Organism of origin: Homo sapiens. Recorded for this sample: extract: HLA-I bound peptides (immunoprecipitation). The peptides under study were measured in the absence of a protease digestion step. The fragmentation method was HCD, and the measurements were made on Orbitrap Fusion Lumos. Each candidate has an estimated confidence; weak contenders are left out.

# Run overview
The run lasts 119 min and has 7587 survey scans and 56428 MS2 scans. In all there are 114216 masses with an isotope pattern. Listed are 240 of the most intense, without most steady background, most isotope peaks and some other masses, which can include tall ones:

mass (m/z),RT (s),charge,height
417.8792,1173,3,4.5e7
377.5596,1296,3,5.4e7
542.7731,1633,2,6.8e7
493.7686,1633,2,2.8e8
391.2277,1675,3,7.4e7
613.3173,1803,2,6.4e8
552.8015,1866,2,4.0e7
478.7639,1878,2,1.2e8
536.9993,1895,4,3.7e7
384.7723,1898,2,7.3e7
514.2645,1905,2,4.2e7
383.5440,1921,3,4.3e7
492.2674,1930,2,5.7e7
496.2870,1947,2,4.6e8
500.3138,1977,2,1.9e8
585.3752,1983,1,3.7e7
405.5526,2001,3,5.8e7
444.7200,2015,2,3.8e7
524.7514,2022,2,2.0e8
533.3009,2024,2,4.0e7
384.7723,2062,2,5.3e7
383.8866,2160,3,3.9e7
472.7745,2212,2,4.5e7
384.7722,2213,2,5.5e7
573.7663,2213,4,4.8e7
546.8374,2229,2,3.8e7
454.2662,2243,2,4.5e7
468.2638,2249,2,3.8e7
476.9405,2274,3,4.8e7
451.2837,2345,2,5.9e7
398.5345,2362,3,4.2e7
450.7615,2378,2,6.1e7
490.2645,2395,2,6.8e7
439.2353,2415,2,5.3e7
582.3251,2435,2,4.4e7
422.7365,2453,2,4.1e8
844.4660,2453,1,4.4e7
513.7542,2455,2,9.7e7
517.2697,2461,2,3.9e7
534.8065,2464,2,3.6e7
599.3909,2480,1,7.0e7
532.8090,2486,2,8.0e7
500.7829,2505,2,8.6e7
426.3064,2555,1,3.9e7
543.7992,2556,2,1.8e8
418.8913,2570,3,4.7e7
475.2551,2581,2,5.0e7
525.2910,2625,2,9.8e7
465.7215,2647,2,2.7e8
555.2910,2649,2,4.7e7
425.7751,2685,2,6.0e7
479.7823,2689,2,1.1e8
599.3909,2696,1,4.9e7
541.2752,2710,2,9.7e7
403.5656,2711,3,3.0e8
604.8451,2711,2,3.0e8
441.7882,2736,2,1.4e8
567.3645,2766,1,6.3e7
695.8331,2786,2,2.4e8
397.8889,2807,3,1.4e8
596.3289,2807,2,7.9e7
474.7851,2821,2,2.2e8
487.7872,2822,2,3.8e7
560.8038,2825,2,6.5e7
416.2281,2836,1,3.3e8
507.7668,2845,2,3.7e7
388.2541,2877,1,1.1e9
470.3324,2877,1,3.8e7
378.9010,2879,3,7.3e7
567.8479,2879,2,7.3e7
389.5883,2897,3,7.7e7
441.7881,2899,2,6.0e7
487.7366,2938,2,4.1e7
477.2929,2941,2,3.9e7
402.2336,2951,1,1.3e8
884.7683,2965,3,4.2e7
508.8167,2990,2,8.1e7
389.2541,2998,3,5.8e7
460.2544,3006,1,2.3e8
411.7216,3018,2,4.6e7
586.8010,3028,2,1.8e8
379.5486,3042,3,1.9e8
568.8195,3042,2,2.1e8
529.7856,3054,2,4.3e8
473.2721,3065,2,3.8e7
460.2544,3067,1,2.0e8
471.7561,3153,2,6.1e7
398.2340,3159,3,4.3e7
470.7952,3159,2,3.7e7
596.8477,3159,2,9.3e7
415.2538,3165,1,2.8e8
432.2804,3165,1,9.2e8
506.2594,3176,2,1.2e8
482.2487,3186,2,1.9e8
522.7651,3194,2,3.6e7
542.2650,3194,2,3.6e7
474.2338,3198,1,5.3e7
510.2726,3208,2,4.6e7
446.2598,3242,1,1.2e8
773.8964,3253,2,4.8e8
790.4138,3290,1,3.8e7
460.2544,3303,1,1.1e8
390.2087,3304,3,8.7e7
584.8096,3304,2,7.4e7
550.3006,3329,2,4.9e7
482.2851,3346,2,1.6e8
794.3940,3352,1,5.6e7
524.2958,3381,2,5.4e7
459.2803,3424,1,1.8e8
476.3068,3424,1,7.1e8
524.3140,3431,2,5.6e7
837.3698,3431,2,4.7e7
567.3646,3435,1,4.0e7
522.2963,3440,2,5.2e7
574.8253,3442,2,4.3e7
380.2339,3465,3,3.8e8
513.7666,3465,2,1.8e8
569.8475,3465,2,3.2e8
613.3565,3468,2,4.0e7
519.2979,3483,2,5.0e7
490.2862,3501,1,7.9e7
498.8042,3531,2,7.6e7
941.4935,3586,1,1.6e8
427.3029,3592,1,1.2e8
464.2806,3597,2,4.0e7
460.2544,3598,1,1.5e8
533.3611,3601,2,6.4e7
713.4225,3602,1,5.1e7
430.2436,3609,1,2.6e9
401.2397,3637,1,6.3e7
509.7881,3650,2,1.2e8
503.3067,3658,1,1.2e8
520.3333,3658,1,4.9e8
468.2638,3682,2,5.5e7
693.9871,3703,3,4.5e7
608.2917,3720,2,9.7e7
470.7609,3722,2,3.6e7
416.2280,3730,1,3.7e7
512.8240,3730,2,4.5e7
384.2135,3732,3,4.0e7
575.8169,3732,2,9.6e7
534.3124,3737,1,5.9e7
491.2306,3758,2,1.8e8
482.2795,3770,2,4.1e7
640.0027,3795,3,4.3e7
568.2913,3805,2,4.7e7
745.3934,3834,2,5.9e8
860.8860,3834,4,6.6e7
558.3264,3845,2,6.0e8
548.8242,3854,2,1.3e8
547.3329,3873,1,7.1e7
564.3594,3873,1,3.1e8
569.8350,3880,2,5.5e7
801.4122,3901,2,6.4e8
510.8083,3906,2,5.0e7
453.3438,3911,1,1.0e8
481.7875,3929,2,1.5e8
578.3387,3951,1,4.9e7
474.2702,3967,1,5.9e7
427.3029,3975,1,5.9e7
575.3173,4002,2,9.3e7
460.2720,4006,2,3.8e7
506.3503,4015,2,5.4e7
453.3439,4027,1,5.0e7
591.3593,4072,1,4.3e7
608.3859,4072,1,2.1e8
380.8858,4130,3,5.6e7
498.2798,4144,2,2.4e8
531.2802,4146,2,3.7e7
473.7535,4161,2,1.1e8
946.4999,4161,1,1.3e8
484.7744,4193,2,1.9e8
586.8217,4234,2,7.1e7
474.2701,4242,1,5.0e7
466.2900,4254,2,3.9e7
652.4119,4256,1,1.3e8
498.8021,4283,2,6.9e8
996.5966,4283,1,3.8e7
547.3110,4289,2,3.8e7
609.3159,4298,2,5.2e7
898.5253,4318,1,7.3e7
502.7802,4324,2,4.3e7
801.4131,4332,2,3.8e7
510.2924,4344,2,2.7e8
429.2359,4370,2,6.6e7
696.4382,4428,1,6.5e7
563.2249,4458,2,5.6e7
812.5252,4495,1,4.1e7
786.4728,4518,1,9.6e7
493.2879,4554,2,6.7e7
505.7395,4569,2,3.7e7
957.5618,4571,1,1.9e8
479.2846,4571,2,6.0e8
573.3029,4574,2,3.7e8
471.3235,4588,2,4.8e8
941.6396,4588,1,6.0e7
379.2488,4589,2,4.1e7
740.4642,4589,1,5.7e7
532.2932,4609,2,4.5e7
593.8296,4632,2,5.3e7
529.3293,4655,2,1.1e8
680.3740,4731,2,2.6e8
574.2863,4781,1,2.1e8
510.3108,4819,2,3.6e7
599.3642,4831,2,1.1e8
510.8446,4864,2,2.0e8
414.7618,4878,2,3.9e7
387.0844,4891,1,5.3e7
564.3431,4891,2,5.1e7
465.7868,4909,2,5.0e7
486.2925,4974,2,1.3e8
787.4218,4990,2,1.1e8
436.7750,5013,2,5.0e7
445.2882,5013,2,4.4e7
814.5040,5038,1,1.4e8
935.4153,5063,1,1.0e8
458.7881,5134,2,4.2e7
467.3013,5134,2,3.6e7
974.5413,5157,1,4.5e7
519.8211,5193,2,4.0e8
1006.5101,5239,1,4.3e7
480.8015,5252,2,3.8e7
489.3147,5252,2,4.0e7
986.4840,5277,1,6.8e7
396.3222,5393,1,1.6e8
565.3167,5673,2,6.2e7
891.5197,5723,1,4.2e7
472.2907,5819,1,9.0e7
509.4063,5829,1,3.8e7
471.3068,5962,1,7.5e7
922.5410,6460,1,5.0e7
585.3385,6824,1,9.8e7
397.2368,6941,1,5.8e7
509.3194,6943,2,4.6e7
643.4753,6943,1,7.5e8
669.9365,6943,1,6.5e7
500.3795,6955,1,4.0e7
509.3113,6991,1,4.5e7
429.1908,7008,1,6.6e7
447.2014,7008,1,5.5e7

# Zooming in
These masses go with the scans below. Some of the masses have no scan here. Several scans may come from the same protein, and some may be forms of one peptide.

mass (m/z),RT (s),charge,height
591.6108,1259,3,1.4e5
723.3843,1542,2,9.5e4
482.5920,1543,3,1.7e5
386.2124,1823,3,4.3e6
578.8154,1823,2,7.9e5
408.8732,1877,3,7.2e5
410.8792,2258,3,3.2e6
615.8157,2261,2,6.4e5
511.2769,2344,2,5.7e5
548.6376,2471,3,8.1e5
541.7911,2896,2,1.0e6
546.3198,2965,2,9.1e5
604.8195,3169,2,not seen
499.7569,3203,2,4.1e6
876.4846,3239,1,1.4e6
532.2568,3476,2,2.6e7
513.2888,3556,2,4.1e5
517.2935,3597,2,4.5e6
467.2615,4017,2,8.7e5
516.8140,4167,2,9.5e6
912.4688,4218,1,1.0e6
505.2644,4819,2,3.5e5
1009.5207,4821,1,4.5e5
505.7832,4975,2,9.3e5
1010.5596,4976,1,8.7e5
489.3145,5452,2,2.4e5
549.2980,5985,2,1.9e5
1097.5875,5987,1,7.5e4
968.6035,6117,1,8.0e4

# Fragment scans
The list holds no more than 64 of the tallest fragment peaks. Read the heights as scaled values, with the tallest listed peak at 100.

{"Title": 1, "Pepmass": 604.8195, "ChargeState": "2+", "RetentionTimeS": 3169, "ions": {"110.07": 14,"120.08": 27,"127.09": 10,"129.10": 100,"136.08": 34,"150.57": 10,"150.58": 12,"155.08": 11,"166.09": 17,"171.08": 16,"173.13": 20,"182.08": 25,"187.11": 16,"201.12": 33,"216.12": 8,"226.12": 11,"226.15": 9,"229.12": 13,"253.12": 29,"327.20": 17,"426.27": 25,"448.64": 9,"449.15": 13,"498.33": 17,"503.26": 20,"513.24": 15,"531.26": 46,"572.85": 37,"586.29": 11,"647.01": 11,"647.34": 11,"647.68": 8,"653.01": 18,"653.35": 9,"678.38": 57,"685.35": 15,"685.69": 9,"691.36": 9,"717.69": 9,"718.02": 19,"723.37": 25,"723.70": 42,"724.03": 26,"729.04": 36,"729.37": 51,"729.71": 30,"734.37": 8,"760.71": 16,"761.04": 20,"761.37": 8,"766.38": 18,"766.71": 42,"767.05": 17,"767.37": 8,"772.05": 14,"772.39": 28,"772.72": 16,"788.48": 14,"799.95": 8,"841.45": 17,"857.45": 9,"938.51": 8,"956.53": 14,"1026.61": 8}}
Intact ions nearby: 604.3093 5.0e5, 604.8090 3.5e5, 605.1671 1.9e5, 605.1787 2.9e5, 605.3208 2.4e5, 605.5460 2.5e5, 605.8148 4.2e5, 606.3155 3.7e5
Putative peptide: (pyro)-QQKYPTKVSF (near certain)
From: InaD-like protein (PATJ, Q8NI35)
Annotated peaks: 166.09 [y1+] | 253.12 [y2+] | 678.38 [y6+] | 841.45 [y7+] | 531.26 [b4+] | 857.45 [b7+] | 956.53 [b8+] | 513.24 [b4-H2O+] | 938.51 [b8-H2O+] | 503.26 [a4+] | 327.20 [int(PTK)] | 426.27 [int(PTKV)] | 120.08 [Imm-F] | 136.08 [Imm-Y]

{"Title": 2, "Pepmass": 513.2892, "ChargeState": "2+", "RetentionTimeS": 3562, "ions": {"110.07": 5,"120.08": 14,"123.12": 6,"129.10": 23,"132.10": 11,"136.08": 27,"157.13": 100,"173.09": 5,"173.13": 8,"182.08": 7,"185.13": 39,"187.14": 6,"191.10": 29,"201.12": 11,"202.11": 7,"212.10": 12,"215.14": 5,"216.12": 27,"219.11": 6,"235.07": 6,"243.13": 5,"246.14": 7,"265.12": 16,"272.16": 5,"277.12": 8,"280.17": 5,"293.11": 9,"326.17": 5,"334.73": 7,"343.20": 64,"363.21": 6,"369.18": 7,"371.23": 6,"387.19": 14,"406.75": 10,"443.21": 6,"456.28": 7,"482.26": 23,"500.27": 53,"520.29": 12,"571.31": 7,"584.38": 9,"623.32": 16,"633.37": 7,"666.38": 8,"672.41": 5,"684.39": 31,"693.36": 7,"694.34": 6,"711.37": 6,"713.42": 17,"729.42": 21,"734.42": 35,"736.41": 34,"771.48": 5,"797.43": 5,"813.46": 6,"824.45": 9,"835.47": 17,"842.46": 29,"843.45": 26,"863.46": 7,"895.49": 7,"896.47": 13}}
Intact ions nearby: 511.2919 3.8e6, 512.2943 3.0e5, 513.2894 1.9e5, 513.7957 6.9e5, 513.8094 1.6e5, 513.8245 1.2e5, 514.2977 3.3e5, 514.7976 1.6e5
Putative peptide: KM(ox)TFVIVTA (very likely)
From: Vasopressin V1a receptor (AVPR1A, P37288)
Annotated peaks: 191.10 [y2+] | 623.32 [b5+] | 736.41 [b6+] | 835.47 [b7+] | 173.09 [y2-H2O+] | 272.16 [y3-H2O+] | 672.41 [b6-CH4SO+] | 771.48 [b7-CH4SO+] | 120.08 [Imm-F]
Another precursor seems to contribute: ALEEKIPNI, charge 2, m/z 513.80; its peaks: 132.10 [y1+] | 185.13 [b2+] | 246.14 [y2+] | 343.20 [y3+] | 443.21 [b4+] | 456.28 [y4+] | 571.31 [b5+] | 584.38 [y5+] | 684.39 [b6+] | 713.42 [y6+] | 842.46 [y7+] | 895.49 [b8+]

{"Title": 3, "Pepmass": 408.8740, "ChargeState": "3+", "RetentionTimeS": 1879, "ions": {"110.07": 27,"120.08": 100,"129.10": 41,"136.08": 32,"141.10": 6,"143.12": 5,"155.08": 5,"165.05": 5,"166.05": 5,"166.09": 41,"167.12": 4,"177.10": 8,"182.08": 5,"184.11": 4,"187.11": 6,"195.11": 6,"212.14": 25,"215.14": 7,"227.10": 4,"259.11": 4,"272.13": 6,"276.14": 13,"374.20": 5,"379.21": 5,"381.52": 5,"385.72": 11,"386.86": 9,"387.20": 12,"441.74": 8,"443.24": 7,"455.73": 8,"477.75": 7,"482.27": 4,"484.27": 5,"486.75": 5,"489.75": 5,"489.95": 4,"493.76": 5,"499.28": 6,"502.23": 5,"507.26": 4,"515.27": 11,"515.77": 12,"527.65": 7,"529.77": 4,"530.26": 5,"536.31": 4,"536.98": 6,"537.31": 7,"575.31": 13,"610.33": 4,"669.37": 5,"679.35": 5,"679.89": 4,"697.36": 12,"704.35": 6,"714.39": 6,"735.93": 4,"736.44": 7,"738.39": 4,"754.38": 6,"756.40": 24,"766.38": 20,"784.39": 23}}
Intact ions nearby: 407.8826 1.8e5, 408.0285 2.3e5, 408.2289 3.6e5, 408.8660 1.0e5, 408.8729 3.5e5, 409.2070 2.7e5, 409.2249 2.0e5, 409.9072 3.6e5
Putative peptide: KM(ox)PEVRQSSF (near certain)
From: Transportin-1 (TNPO1, Q92973)
Annotated peaks: 166.09 [y1+] | 276.14 [b2+] | 502.23 [b4+] | 379.21 [b6++] | 443.24 [b7++] | 486.75 [b8++] | 530.26 [b9++] | 212.14 [b2-CH4SO+] | 259.11 [b2-NH3+] | 477.75 [b8-H2O++] | 482.27 [int(PEVR)] | 610.33 [int(PEVRQ)] | 697.36 [int(PEVRQS)] | 120.08 [Imm-F]

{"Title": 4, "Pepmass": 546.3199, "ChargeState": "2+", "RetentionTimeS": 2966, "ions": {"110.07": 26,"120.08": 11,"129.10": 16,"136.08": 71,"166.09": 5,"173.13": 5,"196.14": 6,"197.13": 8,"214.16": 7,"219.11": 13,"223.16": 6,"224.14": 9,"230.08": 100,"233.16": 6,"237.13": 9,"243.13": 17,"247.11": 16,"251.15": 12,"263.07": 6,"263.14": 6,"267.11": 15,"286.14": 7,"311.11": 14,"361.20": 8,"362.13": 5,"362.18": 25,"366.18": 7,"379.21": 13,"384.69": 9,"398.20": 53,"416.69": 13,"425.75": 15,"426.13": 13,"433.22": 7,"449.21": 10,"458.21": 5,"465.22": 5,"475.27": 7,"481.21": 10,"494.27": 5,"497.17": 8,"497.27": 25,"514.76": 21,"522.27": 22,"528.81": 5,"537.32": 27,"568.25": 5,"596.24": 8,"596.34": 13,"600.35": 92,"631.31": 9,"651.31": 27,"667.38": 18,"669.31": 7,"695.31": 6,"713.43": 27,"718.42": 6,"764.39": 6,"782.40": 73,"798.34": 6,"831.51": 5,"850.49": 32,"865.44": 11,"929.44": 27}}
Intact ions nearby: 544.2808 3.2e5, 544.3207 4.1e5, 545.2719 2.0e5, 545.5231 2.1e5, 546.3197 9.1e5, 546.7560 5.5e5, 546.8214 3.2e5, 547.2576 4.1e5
Putative peptide: QLHLPLSQR (very likely)
From: Probable ATP-dependent RNA helicase DDX60-like (DDX60L, Q5H9U9)
Annotated peaks: 600.35 [y5+] | 713.43 [y6+] | 850.49 [y7+] | 425.75 [y7++] | 379.21 [b3+] | 224.14 [b2-H2O+] | 361.20 [b3-H2O+] | 362.18 [b3-NH3+] | 475.27 [b4-NH3+] | 214.16 [a2+] | 537.32 [p-H2O++] | 110.07 [Imm-H]
Another precursor seems to contribute: YM(ox)DAVVHEI, charge 2, m/z 546.76; its peaks: 311.11 [b2+] | 398.20 [y3+] | 426.13 [b3+] | 497.17 [b4+] | 497.27 [y4+] | 596.24 [b5+] | 596.34 [y5+] | 667.38 [y6+] | 695.31 [b6+] | 782.40 [y7+] | 929.44 [y8+]

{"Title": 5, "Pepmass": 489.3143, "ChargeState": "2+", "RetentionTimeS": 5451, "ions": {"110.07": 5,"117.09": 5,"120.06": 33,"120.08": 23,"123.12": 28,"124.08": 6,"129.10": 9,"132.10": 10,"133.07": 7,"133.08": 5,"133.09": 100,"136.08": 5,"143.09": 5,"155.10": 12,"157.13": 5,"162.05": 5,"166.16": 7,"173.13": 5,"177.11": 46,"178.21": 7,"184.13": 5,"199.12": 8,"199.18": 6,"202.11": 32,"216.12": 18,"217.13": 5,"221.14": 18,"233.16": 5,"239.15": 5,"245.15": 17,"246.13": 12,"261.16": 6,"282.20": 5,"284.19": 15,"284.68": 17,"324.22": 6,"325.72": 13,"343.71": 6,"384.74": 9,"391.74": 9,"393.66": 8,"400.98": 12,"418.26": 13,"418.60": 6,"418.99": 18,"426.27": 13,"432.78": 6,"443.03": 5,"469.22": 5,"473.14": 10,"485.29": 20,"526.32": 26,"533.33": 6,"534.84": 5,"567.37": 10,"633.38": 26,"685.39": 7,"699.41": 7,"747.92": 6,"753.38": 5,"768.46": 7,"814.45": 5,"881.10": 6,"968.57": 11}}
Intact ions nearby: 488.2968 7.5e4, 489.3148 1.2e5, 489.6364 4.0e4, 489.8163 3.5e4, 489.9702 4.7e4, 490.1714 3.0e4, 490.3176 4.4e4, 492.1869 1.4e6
Putative peptide: unassigned

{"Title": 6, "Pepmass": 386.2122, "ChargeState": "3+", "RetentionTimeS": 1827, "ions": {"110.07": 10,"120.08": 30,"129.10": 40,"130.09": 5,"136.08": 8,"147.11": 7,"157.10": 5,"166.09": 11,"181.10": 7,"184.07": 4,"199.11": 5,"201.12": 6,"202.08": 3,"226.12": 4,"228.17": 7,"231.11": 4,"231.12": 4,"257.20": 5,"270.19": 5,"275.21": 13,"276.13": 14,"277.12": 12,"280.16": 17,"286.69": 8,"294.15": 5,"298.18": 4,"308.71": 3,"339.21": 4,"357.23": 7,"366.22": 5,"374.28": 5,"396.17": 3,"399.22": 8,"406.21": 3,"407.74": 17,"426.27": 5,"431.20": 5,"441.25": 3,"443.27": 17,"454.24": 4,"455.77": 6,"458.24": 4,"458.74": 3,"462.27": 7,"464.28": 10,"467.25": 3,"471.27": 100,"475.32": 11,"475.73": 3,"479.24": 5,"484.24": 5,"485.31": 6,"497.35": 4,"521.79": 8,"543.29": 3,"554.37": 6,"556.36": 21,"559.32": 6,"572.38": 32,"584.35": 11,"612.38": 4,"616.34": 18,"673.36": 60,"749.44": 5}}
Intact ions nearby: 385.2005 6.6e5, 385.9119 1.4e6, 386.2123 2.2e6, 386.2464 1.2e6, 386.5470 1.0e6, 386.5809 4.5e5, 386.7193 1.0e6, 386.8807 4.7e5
Putative peptide: NDLVRKHQF (near certain)
From: Disco-interacting protein 2 homolog B (DIP2B, Q9P265)
Annotated peaks: 166.09 [y1+] | 294.15 [y2+] | 431.20 [y3+] | 407.74 [y6++] | 464.28 [y7++] | 521.79 [y8++] | 276.13 [y2-H2O+] | 277.12 [y2-NH3+] | 399.22 [y6-NH3++] | 455.77 [y7-NH3++] | 202.08 [a2+] | 110.07 [Imm-H] | 120.08 [Imm-F]
Another precursor seems to contribute: RISNLPTVKK, charge 3, m/z 385.91; its peaks: 147.11 [y1+] | 270.19 [b2+] | 275.21 [y2+] | 357.23 [b3+] | 374.28 [y3+] | 471.27 [b4+] | 475.32 [y4+] | 572.38 [y5+] | 584.35 [b5+]

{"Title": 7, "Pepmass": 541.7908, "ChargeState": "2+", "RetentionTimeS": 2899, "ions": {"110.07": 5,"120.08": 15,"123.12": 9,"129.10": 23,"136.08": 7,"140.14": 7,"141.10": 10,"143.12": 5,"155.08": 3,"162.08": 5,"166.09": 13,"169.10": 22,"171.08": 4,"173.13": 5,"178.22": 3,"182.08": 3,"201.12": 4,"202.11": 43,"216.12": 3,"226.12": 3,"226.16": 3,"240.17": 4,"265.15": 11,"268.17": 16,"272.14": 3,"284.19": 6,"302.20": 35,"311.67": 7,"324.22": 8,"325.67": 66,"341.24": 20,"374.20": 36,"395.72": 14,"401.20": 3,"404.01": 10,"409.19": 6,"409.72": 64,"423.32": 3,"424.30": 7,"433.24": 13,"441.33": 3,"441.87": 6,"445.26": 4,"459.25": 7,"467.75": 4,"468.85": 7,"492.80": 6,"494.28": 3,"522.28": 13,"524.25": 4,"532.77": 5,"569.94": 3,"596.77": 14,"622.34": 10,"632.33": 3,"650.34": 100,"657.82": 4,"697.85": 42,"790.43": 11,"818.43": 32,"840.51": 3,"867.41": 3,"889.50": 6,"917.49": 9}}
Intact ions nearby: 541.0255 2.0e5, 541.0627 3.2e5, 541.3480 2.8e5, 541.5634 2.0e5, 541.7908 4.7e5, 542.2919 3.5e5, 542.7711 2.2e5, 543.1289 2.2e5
Putative peptide: RDHLQPAVF (near certain)
From: Vimentin-type intermediate filament-associated coiled-coil protein (VMAC, Q2NL98)
Annotated peaks: 166.09 [y1+] | 265.15 [y2+] | 433.24 [y4+] | 272.14 [b2+] | 409.19 [b3+] | 522.28 [b4+] | 650.34 [b5+] | 325.67 [b5++] | 374.20 [b6++] | 818.43 [b7+] | 409.72 [b7++] | 917.49 [b8+] | 459.25 [b8++] | 632.33 [b5-H2O+] | 401.20 [b7-NH3++] | 494.28 [a4+] | 622.34 [a5+] | 790.43 [a7+] | 889.50 [a8+] | 141.10 [int(PA-CO)] | 169.10 [int(PA)] | 226.12 [int(QP)] | 268.17 [int(PAV)] | 110.07 [Imm-H] | 120.08 [Imm-F]

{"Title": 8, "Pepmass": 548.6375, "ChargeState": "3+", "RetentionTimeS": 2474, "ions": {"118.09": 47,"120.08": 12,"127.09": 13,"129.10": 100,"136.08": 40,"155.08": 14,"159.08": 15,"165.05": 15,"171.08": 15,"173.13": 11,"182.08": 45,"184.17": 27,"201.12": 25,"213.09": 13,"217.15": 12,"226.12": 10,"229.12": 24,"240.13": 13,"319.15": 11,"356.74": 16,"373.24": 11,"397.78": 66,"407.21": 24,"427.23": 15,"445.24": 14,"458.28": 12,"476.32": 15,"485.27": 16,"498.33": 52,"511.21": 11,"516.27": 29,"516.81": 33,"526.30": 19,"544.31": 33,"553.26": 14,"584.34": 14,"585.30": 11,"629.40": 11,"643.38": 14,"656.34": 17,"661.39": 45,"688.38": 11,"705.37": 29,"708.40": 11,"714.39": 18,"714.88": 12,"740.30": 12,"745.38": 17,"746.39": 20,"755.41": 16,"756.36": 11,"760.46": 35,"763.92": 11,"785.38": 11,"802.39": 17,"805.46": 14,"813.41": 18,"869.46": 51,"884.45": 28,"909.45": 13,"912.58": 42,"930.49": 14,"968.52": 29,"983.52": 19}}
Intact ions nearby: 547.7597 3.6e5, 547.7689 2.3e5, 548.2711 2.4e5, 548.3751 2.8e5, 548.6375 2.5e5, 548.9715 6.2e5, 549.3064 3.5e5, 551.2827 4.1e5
Putative peptide: VEKQVNDAVSKGATVV (near certain)
From: Succinate-semialdehyde dehydrogenase, mitochondrial (ALDH5A1, P51649)
Annotated peaks: 118.09 [y1+] | 217.15 [y2+] | 661.39 [y7+] | 760.46 [y8+] | 708.40 [y14++] | 229.12 [b2+] | 485.27 [b4+] | 584.34 [b5+] | 813.41 [b7+] | 407.21 [b7++] | 884.45 [b8+] | 983.52 [b9+] | 714.39 [b14++] | 763.92 [b15++] | 643.38 [y7-H2O+] | 705.37 [b14-H2O++] | 201.12 [a2+]

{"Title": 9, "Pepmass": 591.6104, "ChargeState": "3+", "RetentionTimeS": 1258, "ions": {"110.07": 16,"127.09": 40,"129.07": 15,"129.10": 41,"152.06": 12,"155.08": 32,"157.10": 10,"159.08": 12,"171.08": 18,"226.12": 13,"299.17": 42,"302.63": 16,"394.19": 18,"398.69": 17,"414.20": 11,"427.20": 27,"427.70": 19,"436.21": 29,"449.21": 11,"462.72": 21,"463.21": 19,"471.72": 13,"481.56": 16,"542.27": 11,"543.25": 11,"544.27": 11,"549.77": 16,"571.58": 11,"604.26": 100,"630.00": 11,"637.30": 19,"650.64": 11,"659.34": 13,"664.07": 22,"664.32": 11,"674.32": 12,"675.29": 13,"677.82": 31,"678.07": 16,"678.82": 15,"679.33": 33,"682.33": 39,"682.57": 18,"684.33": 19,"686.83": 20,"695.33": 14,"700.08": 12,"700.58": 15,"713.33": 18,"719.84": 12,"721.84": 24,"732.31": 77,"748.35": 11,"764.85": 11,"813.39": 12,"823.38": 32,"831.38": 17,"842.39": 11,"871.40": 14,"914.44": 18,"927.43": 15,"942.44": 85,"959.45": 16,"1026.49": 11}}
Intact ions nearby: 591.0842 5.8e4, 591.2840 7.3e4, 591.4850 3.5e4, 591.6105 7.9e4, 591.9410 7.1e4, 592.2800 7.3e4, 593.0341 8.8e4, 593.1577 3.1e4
Putative peptide: QNPSDVMVAVGEPAVME (toss-up)
From: Roundabout homolog 1 (ROBO1, Q9Y6N7), if the peptide is right
Annotated peaks: 449.21 [y4+] | 675.29 [y6+] | 732.31 [y7+] | 831.38 [y8+] | 427.20 [b4+] | 871.40 [b8+] | 942.44 [b9+] | 813.39 [y8-H2O+] | 914.44 [a9+]

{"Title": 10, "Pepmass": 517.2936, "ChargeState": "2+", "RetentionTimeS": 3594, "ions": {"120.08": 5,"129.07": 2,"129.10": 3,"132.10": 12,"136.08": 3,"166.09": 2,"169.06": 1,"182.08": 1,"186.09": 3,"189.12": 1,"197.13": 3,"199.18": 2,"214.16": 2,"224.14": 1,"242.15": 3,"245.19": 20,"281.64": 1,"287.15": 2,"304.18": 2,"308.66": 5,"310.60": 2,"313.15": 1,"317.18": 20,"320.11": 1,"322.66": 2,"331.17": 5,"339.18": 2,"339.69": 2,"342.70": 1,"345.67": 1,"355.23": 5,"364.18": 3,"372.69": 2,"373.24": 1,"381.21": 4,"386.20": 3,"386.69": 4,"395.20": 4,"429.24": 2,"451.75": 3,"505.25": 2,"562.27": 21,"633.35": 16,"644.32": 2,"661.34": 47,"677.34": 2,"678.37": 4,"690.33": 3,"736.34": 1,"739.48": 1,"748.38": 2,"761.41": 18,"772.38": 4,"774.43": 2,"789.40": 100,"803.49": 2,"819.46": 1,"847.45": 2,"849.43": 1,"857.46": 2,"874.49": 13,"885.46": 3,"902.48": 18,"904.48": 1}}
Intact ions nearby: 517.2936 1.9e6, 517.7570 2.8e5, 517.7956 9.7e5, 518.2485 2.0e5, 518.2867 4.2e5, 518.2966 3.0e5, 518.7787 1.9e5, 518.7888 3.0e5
Putative peptide: FRSNGVQLL (near certain)
From: Protein unc-45 homolog A (UNC45A, Q9H3U1)
Annotated peaks: 132.10 [y1+] | 245.19 [y2+] | 373.24 [y3+] | 304.18 [b2+] | 505.25 [b4+] | 562.27 [b5+] | 281.64 [b5++] | 661.34 [b6+] | 331.17 [b6++] | 789.40 [b7+] | 395.20 [b7++] | 902.48 [b8+] | 451.75 [b8++] | 355.23 [y3-H2O+] | 287.15 [b2-NH3+] | 644.32 [b6-NH3+] | 322.66 [b6-NH3++] | 772.38 [b7-NH3+] | 386.20 [b7-H2O++] | 386.69 [b7-NH3++] | 885.46 [b8-NH3+] | 633.35 [a6+] | 761.41 [a7+] | 874.49 [a8+] | 214.16 [int(QL-CO)] | 242.15 [int(QL)] | 120.08 [Imm-F]

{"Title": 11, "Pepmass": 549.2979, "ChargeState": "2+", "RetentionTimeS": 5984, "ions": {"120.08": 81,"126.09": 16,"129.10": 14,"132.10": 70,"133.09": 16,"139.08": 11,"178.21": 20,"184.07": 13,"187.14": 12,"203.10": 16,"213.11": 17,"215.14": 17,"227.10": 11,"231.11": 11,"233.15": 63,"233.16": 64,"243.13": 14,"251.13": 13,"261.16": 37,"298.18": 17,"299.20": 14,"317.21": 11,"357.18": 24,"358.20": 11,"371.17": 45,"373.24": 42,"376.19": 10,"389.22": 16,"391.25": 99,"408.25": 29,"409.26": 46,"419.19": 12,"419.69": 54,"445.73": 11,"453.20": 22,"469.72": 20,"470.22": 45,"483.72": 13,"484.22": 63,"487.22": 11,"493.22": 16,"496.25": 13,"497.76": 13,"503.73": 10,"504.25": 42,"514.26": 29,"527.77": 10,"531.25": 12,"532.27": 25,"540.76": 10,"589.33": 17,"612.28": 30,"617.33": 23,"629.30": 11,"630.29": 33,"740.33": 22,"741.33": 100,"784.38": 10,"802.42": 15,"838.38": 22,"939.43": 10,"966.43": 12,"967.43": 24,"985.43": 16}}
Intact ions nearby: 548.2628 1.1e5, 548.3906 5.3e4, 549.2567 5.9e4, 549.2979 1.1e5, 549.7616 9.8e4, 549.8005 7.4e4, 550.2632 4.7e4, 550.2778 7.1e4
Putative peptide: FLQDIFTTL (near certain)
From: ATP-sensitive inward rectifier potassium channel 8 (KCNJ8, Q15842)
Annotated peaks: 132.10 [y1+] | 233.15 [y2+] | 261.16 [b2+] | 389.22 [b3+] | 504.25 [b4+] | 617.33 [b5+] | 215.14 [y2-H2O+] | 487.22 [b4-NH3+] | 233.16 [a2+] | 589.33 [a5+] | 357.18 [int(LQD)] | 376.19 [int(DIF)] | 120.08 [Imm-F]

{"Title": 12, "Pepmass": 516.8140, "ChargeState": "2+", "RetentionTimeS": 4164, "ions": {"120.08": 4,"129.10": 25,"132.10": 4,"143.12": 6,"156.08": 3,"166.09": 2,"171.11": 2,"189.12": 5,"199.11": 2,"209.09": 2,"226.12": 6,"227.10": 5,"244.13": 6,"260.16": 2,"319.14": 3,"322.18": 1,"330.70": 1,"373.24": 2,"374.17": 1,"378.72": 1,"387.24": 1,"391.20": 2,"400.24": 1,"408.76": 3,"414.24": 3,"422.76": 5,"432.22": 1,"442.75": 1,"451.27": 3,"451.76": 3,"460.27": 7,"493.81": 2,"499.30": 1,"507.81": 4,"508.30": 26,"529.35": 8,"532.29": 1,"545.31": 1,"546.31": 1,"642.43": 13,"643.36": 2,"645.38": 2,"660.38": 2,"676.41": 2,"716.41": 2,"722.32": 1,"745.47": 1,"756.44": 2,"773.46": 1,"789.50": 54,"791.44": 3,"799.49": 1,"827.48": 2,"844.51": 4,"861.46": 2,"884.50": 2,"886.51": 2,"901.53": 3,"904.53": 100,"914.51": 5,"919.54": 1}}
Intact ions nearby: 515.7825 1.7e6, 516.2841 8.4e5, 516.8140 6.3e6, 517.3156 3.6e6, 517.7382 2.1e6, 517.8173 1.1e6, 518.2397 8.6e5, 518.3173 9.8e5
Putative peptide: KDFLRIAGL (near certain)
From: FERM domain-containing protein 6 (FRMD6, Q96NE9)
Annotated peaks: 132.10 [y1+] | 189.12 [y2+] | 260.16 [y3+] | 373.24 [y4+] | 529.35 [y5+] | 642.43 [y6+] | 789.50 [y7+] | 904.53 [y8+] | 244.13 [b2+] | 391.20 [b3+] | 660.38 [b5+] | 330.70 [b5++] | 387.24 [b6++] | 844.51 [b7+] | 422.76 [b7++] | 901.53 [b8+] | 451.27 [b8++] | 171.11 [y2-H2O+] | 886.51 [y8-H2O+] | 226.12 [b2-H2O+] | 227.10 [b2-NH3+] | 374.17 [b3-NH3+] | 643.36 [b5-NH3+] | 322.18 [b5-NH3++] | 756.44 [b6-NH3+] | 378.72 [b6-NH3++] | 827.48 [b7-NH3+] | 414.24 [b7-NH3++] | 884.50 [b8-NH3+] | 442.75 [b8-NH3++] | 507.81 [p-H2O++] | 508.30 [p-NH3++] | 532.29 [int(DFLR)] | 120.08 [Imm-F]

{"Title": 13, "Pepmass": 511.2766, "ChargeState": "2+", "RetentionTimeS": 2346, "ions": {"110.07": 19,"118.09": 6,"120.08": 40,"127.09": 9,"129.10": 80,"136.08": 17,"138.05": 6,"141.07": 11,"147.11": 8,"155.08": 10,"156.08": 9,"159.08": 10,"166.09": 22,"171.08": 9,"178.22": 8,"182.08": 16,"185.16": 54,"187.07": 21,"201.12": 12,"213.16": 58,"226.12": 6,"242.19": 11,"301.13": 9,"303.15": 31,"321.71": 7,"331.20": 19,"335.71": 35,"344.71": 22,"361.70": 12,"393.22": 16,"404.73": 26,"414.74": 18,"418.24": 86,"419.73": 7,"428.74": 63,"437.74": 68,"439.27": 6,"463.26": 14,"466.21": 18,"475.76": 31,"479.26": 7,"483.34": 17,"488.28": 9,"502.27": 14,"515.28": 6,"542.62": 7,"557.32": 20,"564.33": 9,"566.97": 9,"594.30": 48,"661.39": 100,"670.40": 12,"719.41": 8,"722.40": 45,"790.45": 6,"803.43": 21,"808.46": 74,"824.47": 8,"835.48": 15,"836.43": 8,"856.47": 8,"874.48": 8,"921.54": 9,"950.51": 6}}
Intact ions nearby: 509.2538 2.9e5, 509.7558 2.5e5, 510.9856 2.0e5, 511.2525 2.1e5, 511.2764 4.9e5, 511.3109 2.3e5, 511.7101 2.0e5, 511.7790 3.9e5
Putative peptide: ADLKKYHF (near certain)
From: Ubiquitin-like modifier-activating enzyme ATG7 (ATG7, O95352)
Annotated peaks: 166.09 [y1+] | 303.15 [y2+] | 466.21 [y3+] | 594.30 [y4+] | 722.40 [y5+] | 361.70 [y5++] | 835.48 [y6+] | 418.24 [y6++] | 950.51 [y7+] | 475.76 [y7++] | 187.07 [b2+] | 719.41 [b6+] | 856.47 [b7+] | 428.74 [b7++] | 419.73 [b7-H2O++] | 159.08 [a2+] | 502.27 [p-H2O++] | 557.32 [int(KKYH)] | 110.07 [Imm-H] | 120.08 [Imm-F] | 136.08 [Imm-Y]

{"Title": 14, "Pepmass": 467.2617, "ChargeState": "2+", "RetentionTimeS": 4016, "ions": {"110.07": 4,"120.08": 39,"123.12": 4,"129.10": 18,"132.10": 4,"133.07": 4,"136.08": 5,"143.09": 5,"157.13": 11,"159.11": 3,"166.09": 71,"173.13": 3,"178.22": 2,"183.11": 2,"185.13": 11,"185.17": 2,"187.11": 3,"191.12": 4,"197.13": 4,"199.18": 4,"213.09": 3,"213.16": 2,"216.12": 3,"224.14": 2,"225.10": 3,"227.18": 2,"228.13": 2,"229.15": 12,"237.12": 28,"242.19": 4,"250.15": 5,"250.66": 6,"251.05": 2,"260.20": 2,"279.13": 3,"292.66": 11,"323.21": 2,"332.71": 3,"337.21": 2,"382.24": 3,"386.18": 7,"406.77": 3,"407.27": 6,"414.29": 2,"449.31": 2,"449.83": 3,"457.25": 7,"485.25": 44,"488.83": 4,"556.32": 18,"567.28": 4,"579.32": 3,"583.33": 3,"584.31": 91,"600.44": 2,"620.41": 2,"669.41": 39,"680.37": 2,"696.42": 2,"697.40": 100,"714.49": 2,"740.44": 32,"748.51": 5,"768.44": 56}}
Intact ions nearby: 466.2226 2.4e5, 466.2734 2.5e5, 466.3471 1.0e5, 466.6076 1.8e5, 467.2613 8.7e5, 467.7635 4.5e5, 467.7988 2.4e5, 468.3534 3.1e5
Putative peptide: RDNVVLAF (near certain)
From: Probable ATP-dependent RNA helicase DDX60-like (DDX60L, Q5H9U9)
Annotated peaks: 166.09 [y1+] | 237.12 [y2+] | 386.18 [b3+] | 485.25 [b4+] | 584.31 [b5+] | 292.66 [b5++] | 697.40 [b6+] | 768.44 [b7+] | 567.28 [b5-NH3+] | 680.37 [b6-NH3+] | 457.25 [a4+] | 556.32 [a5+] | 669.41 [a6+] | 740.44 [a7+] | 157.13 [int(LA-CO)] | 185.13 [int(LA)] | 185.17 [int(VL-CO)] | 213.16 [int(VL)] | 120.08 [Imm-F]

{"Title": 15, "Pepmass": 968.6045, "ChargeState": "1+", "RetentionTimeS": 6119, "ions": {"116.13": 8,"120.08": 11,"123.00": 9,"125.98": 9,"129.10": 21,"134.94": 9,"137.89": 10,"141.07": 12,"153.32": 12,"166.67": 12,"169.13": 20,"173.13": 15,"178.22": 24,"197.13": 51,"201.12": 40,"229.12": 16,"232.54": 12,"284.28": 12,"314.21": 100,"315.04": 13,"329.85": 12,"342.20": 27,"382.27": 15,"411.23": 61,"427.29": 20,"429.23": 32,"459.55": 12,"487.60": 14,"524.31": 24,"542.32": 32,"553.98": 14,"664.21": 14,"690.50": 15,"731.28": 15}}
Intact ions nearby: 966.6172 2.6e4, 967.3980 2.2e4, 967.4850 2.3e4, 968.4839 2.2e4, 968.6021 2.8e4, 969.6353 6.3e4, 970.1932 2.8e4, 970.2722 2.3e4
Putative peptide: SLIIILPAE (toss-up); SLLLLAEPL (long shot); SLLIDLPVV (long shot)
Annotated peaks, taking the likeliest candidate: 429.23 [y4+] | 542.32 [y5+] | 201.12 [b2+] | 314.21 [b3+] | 427.29 [b4+] | 411.23 [y4-H2O+] | 524.31 [y5-H2O+] | 173.13 [a2+]

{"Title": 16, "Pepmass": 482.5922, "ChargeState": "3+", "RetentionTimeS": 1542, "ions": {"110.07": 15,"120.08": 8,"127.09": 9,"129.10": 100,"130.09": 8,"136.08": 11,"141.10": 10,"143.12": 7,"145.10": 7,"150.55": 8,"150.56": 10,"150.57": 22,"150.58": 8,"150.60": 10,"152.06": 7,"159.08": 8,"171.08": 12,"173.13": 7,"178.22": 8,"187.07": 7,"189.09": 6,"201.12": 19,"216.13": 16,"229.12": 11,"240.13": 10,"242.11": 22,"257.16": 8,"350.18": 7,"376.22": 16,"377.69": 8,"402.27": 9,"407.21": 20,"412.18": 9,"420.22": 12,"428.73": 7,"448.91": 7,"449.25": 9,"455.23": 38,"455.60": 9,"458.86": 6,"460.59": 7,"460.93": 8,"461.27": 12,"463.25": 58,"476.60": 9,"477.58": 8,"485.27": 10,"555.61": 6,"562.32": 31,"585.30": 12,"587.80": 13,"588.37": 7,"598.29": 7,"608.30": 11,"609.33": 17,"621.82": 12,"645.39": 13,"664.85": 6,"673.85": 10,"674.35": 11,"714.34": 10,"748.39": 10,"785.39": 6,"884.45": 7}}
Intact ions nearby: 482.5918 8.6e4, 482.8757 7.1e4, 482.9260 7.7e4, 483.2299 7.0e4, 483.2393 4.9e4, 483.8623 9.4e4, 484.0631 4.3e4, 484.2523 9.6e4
Compared with scan 8, this peptide measures about 198.14 Da lighter. Shared peaks include scan 8's b2+, b4+, b7++ and b8+. Shifted by that mass, divided by the ion's charge: scan 8's y7+ to 463.25 (y5+ here), y8+ to 562.32 (y6+ here), y14++ to 609.33 (y12++ here).
Putative peptide: VEKQVNDAVSKGAT (near certain)
From: Succinate-semialdehyde dehydrogenase, mitochondrial (ALDH5A1, P51649)
Annotated peaks: 376.22 [y4+] | 463.25 [y5+] | 562.32 [y6+] | 748.39 [y8+] | 609.33 [y12++] | 673.85 [y13++] | 229.12 [b2+] | 485.27 [b4+] | 407.21 [b7++] | 884.45 [b8+] | 664.85 [y13-H2O++] | 201.12 [a2+] | 257.16 [int(KGA)] | 674.35 [y13++ M+1]

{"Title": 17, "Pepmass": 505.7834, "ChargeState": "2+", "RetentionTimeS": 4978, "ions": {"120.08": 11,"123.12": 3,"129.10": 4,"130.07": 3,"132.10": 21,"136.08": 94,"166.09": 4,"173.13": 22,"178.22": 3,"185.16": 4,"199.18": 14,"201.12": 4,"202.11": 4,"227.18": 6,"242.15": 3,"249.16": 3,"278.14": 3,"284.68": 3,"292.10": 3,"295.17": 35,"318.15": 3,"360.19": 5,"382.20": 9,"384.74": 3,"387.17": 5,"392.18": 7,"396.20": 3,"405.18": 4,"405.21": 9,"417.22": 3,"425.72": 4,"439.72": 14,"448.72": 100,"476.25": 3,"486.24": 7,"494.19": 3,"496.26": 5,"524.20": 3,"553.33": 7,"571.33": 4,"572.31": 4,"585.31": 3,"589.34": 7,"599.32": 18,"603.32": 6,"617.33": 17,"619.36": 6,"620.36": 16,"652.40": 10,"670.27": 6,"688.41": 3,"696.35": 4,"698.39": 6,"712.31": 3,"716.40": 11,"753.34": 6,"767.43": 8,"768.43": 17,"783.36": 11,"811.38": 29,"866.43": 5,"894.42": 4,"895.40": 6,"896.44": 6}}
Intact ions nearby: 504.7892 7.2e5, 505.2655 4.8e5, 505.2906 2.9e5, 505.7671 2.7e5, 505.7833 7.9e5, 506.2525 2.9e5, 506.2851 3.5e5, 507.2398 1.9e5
Putative peptide: VLM(ox)GSLVYL (near certain)
From: E3 ubiquitin-protein transferase RMND5A (RMND5A, Q9H871)
Annotated peaks: 132.10 [y1+] | 295.17 [y2+] | 360.19 [b3+] | 417.22 [b4+] | 617.33 [b6+] | 716.40 [b7+] | 486.24 [b5-H2O+] | 553.33 [b6-CH4SO+] | 599.32 [b6-H2O+] | 652.40 [b7-CH4SO+] | 698.39 [b7-H2O+] | 185.16 [a2+] | 589.34 [a6+] | 688.41 [a7+] | 292.10 [int(M(ox)GS)] | 318.15 [int(LM(ox)G)] | 405.18 [int(LM(ox)GS)] | 136.08 [Imm-Y]

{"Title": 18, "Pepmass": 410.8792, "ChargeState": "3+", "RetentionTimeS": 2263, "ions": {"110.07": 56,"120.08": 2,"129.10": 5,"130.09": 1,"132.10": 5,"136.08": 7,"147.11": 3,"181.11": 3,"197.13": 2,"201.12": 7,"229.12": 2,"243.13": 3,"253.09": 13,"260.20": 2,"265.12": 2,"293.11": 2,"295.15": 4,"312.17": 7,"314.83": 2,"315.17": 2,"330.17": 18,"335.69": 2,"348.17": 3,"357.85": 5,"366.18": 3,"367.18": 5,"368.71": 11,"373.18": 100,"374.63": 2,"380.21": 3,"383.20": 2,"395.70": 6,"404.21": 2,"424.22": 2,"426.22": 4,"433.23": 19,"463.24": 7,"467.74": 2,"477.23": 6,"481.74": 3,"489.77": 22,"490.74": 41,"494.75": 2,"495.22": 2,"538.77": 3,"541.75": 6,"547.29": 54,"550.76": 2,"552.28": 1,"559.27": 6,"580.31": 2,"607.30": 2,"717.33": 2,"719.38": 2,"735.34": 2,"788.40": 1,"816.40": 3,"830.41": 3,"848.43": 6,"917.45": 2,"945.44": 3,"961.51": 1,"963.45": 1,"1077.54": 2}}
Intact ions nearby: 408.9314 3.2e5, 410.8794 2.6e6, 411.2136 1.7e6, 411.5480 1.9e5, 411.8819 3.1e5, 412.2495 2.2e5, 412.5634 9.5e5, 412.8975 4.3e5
Putative peptide: HDLERRYEL (near certain)
From: EH domain-binding protein 1 (EHBP1, Q8NDI1)
Annotated peaks: 132.10 [y1+] | 580.31 [y4+] | 368.71 [y5++] | 433.23 [y6++] | 489.77 [y7++] | 547.29 [y8++] | 253.09 [b2+] | 366.18 [b3+] | 495.22 [b4+] | 404.21 [b6++] | 243.13 [y2-H2O+] | 719.38 [y5-NH3+] | 848.43 [y6-NH3+] | 424.22 [y6-H2O++] | 961.51 [y7-NH3+] | 538.77 [y8-NH3++] | 348.17 [b3-H2O+] | 395.70 [b6-NH3++] | 477.23 [b7-NH3++] | 541.75 [b8-NH3++] | 201.12 [int(DL-CO)] | 229.12 [int(DL)] | 265.12 [int(YE-CO)] | 293.11 [int(YE)] | 110.07 [Imm-H] | 136.08 [Imm-Y]

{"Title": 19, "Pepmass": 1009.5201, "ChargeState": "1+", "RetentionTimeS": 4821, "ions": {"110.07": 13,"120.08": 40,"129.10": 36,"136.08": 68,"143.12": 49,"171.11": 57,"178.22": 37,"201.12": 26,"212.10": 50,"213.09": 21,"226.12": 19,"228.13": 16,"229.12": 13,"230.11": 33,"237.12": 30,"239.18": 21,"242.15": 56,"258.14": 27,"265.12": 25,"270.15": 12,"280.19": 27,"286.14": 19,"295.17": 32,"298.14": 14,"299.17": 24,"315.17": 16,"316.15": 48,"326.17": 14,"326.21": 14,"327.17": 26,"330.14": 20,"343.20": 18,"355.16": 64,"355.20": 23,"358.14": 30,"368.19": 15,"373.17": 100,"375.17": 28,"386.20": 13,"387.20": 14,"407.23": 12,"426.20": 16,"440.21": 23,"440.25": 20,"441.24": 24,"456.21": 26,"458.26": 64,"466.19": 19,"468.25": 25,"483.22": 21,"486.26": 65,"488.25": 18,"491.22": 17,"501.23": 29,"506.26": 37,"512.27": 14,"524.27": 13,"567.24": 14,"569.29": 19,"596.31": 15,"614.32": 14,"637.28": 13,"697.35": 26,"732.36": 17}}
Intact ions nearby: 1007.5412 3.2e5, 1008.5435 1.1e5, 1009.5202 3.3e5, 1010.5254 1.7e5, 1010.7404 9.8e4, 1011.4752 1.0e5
Putative peptide: GLSDLQTYL (near certain)
From: Probable ATP-dependent RNA helicase DDX60-like (DDX60L, Q5H9U9)
Annotated peaks: 295.17 [y2+] | 524.27 [y4+] | 171.11 [b2+] | 258.14 [b3+] | 373.17 [b4+] | 486.26 [b5+] | 614.32 [b6+] | 506.26 [y4-H2O+] | 355.16 [b4-H2O+] | 468.25 [b5-H2O+] | 596.31 [b6-H2O+] | 697.35 [b7-H2O+] | 143.12 [a2+] | 458.26 [a5+] | 298.14 [int(LSD-H2O)] | 316.15 [int(LSD)] | 343.20 [int(LQT)] | 136.08 [Imm-Y]

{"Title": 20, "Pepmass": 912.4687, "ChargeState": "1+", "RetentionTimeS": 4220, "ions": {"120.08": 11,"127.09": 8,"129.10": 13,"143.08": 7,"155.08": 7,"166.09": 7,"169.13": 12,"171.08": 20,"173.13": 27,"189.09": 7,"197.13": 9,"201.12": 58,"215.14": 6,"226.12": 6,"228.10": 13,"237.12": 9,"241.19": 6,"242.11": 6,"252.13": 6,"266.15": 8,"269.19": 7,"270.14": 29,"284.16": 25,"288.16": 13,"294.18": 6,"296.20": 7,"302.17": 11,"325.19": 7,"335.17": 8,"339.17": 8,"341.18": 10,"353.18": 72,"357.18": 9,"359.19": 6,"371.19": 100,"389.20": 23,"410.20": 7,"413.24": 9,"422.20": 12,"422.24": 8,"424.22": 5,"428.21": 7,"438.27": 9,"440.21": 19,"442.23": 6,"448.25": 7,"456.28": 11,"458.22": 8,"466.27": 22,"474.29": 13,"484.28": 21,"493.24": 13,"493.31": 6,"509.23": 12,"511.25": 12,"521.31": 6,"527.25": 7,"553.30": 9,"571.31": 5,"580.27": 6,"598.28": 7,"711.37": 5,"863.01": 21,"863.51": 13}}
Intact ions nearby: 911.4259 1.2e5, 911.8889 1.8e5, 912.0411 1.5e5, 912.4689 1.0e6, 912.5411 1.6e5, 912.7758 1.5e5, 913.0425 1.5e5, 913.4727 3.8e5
Putative peptide: SLSTISSAF (near certain)
From: Sodium-dependent multivitamin transporter (SLC5A6, Q9Y289)
Annotated peaks: 166.09 [y1+] | 237.12 [y2+] | 201.12 [b2+] | 288.16 [b3+] | 389.20 [b4+] | 371.19 [b4-H2O+] | 484.28 [b5-H2O+] | 571.31 [b6-H2O+] | 173.13 [a2+] | 284.16 [int(LST-H2O)] | 302.17 [int(LST)] | 359.19 [int(ISSA)] | 120.08 [Imm-F]

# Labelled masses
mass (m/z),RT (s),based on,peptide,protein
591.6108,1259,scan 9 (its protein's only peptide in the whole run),QNPSDVMVAVGEPAVME (only a guess),"ROBO1, if the peptide is right (rests on one peptide)"
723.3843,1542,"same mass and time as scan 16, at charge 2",VEKQVNDAVSKGAT,ALDH5A1
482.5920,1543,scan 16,VEKQVNDAVSKGAT,ALDH5A1
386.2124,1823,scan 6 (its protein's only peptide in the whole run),NDLVRKHQF,DIP2B (rests on one peptide)
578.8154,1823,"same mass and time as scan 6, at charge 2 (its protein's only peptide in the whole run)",NDLVRKHQF,DIP2B (rests on one peptide)
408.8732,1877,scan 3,KM(ox)PEVRQSSF,TNPO1
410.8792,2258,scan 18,HDLERRYEL,EHBP1
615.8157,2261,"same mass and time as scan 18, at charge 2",HDLERRYEL,EHBP1
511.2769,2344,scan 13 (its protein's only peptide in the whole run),ADLKKYHF,ATG7 (rests on one peptide)
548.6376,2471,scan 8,VEKQVNDAVSKGATVV,ALDH5A1
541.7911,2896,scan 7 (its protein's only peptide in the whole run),RDHLQPAVF,VMAC (rests on one peptide)
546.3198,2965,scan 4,QLHLPLSQR,DDX60L
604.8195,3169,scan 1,(pyro)-QQKYPTKVSF,PATJ
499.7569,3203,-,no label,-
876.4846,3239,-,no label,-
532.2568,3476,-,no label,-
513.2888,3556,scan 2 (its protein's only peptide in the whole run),KM(ox)TFVIVTA,AVPR1A (rests on one peptide)
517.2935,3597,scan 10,FRSNGVQLL,UNC45A
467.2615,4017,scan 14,RDNVVLAF,DDX60L
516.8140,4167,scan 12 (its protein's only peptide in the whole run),KDFLRIAGL,FRMD6 (rests on one peptide)
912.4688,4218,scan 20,SLSTISSAF,SLC5A6
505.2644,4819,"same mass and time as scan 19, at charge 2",GLSDLQTYL,DDX60L
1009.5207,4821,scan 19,GLSDLQTYL,DDX60L
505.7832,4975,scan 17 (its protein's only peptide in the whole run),VLM(ox)GSLVYL,RMND5A (rests on one peptide)
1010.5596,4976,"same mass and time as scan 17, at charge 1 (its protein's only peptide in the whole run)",VLM(ox)GSLVYL,RMND5A (rests on one peptide)
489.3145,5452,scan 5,no label,-
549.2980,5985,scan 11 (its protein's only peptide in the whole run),FLQDIFTTL,KCNJ8 (rests on one peptide)
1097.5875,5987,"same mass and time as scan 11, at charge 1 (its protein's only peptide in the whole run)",FLQDIFTTL,KCNJ8 (rests on one peptide)
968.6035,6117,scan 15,SLIIILPAE (only a guess),-

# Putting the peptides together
- Scans 4, 14 and 19: 3 peptides of Probable ATP-dependent RNA helicase DDX60-like (DDX60L, Q5H9U9). These scans cover residues 149-157, 304-312 and 1675-1682 of its 1706 residues.
- Scans 8 and 16: 2 peptides of Succinate-semialdehyde dehydrogenase, mitochondrial (ALDH5A1, P51649). These scans cover residues 392-407 of its 535 residues.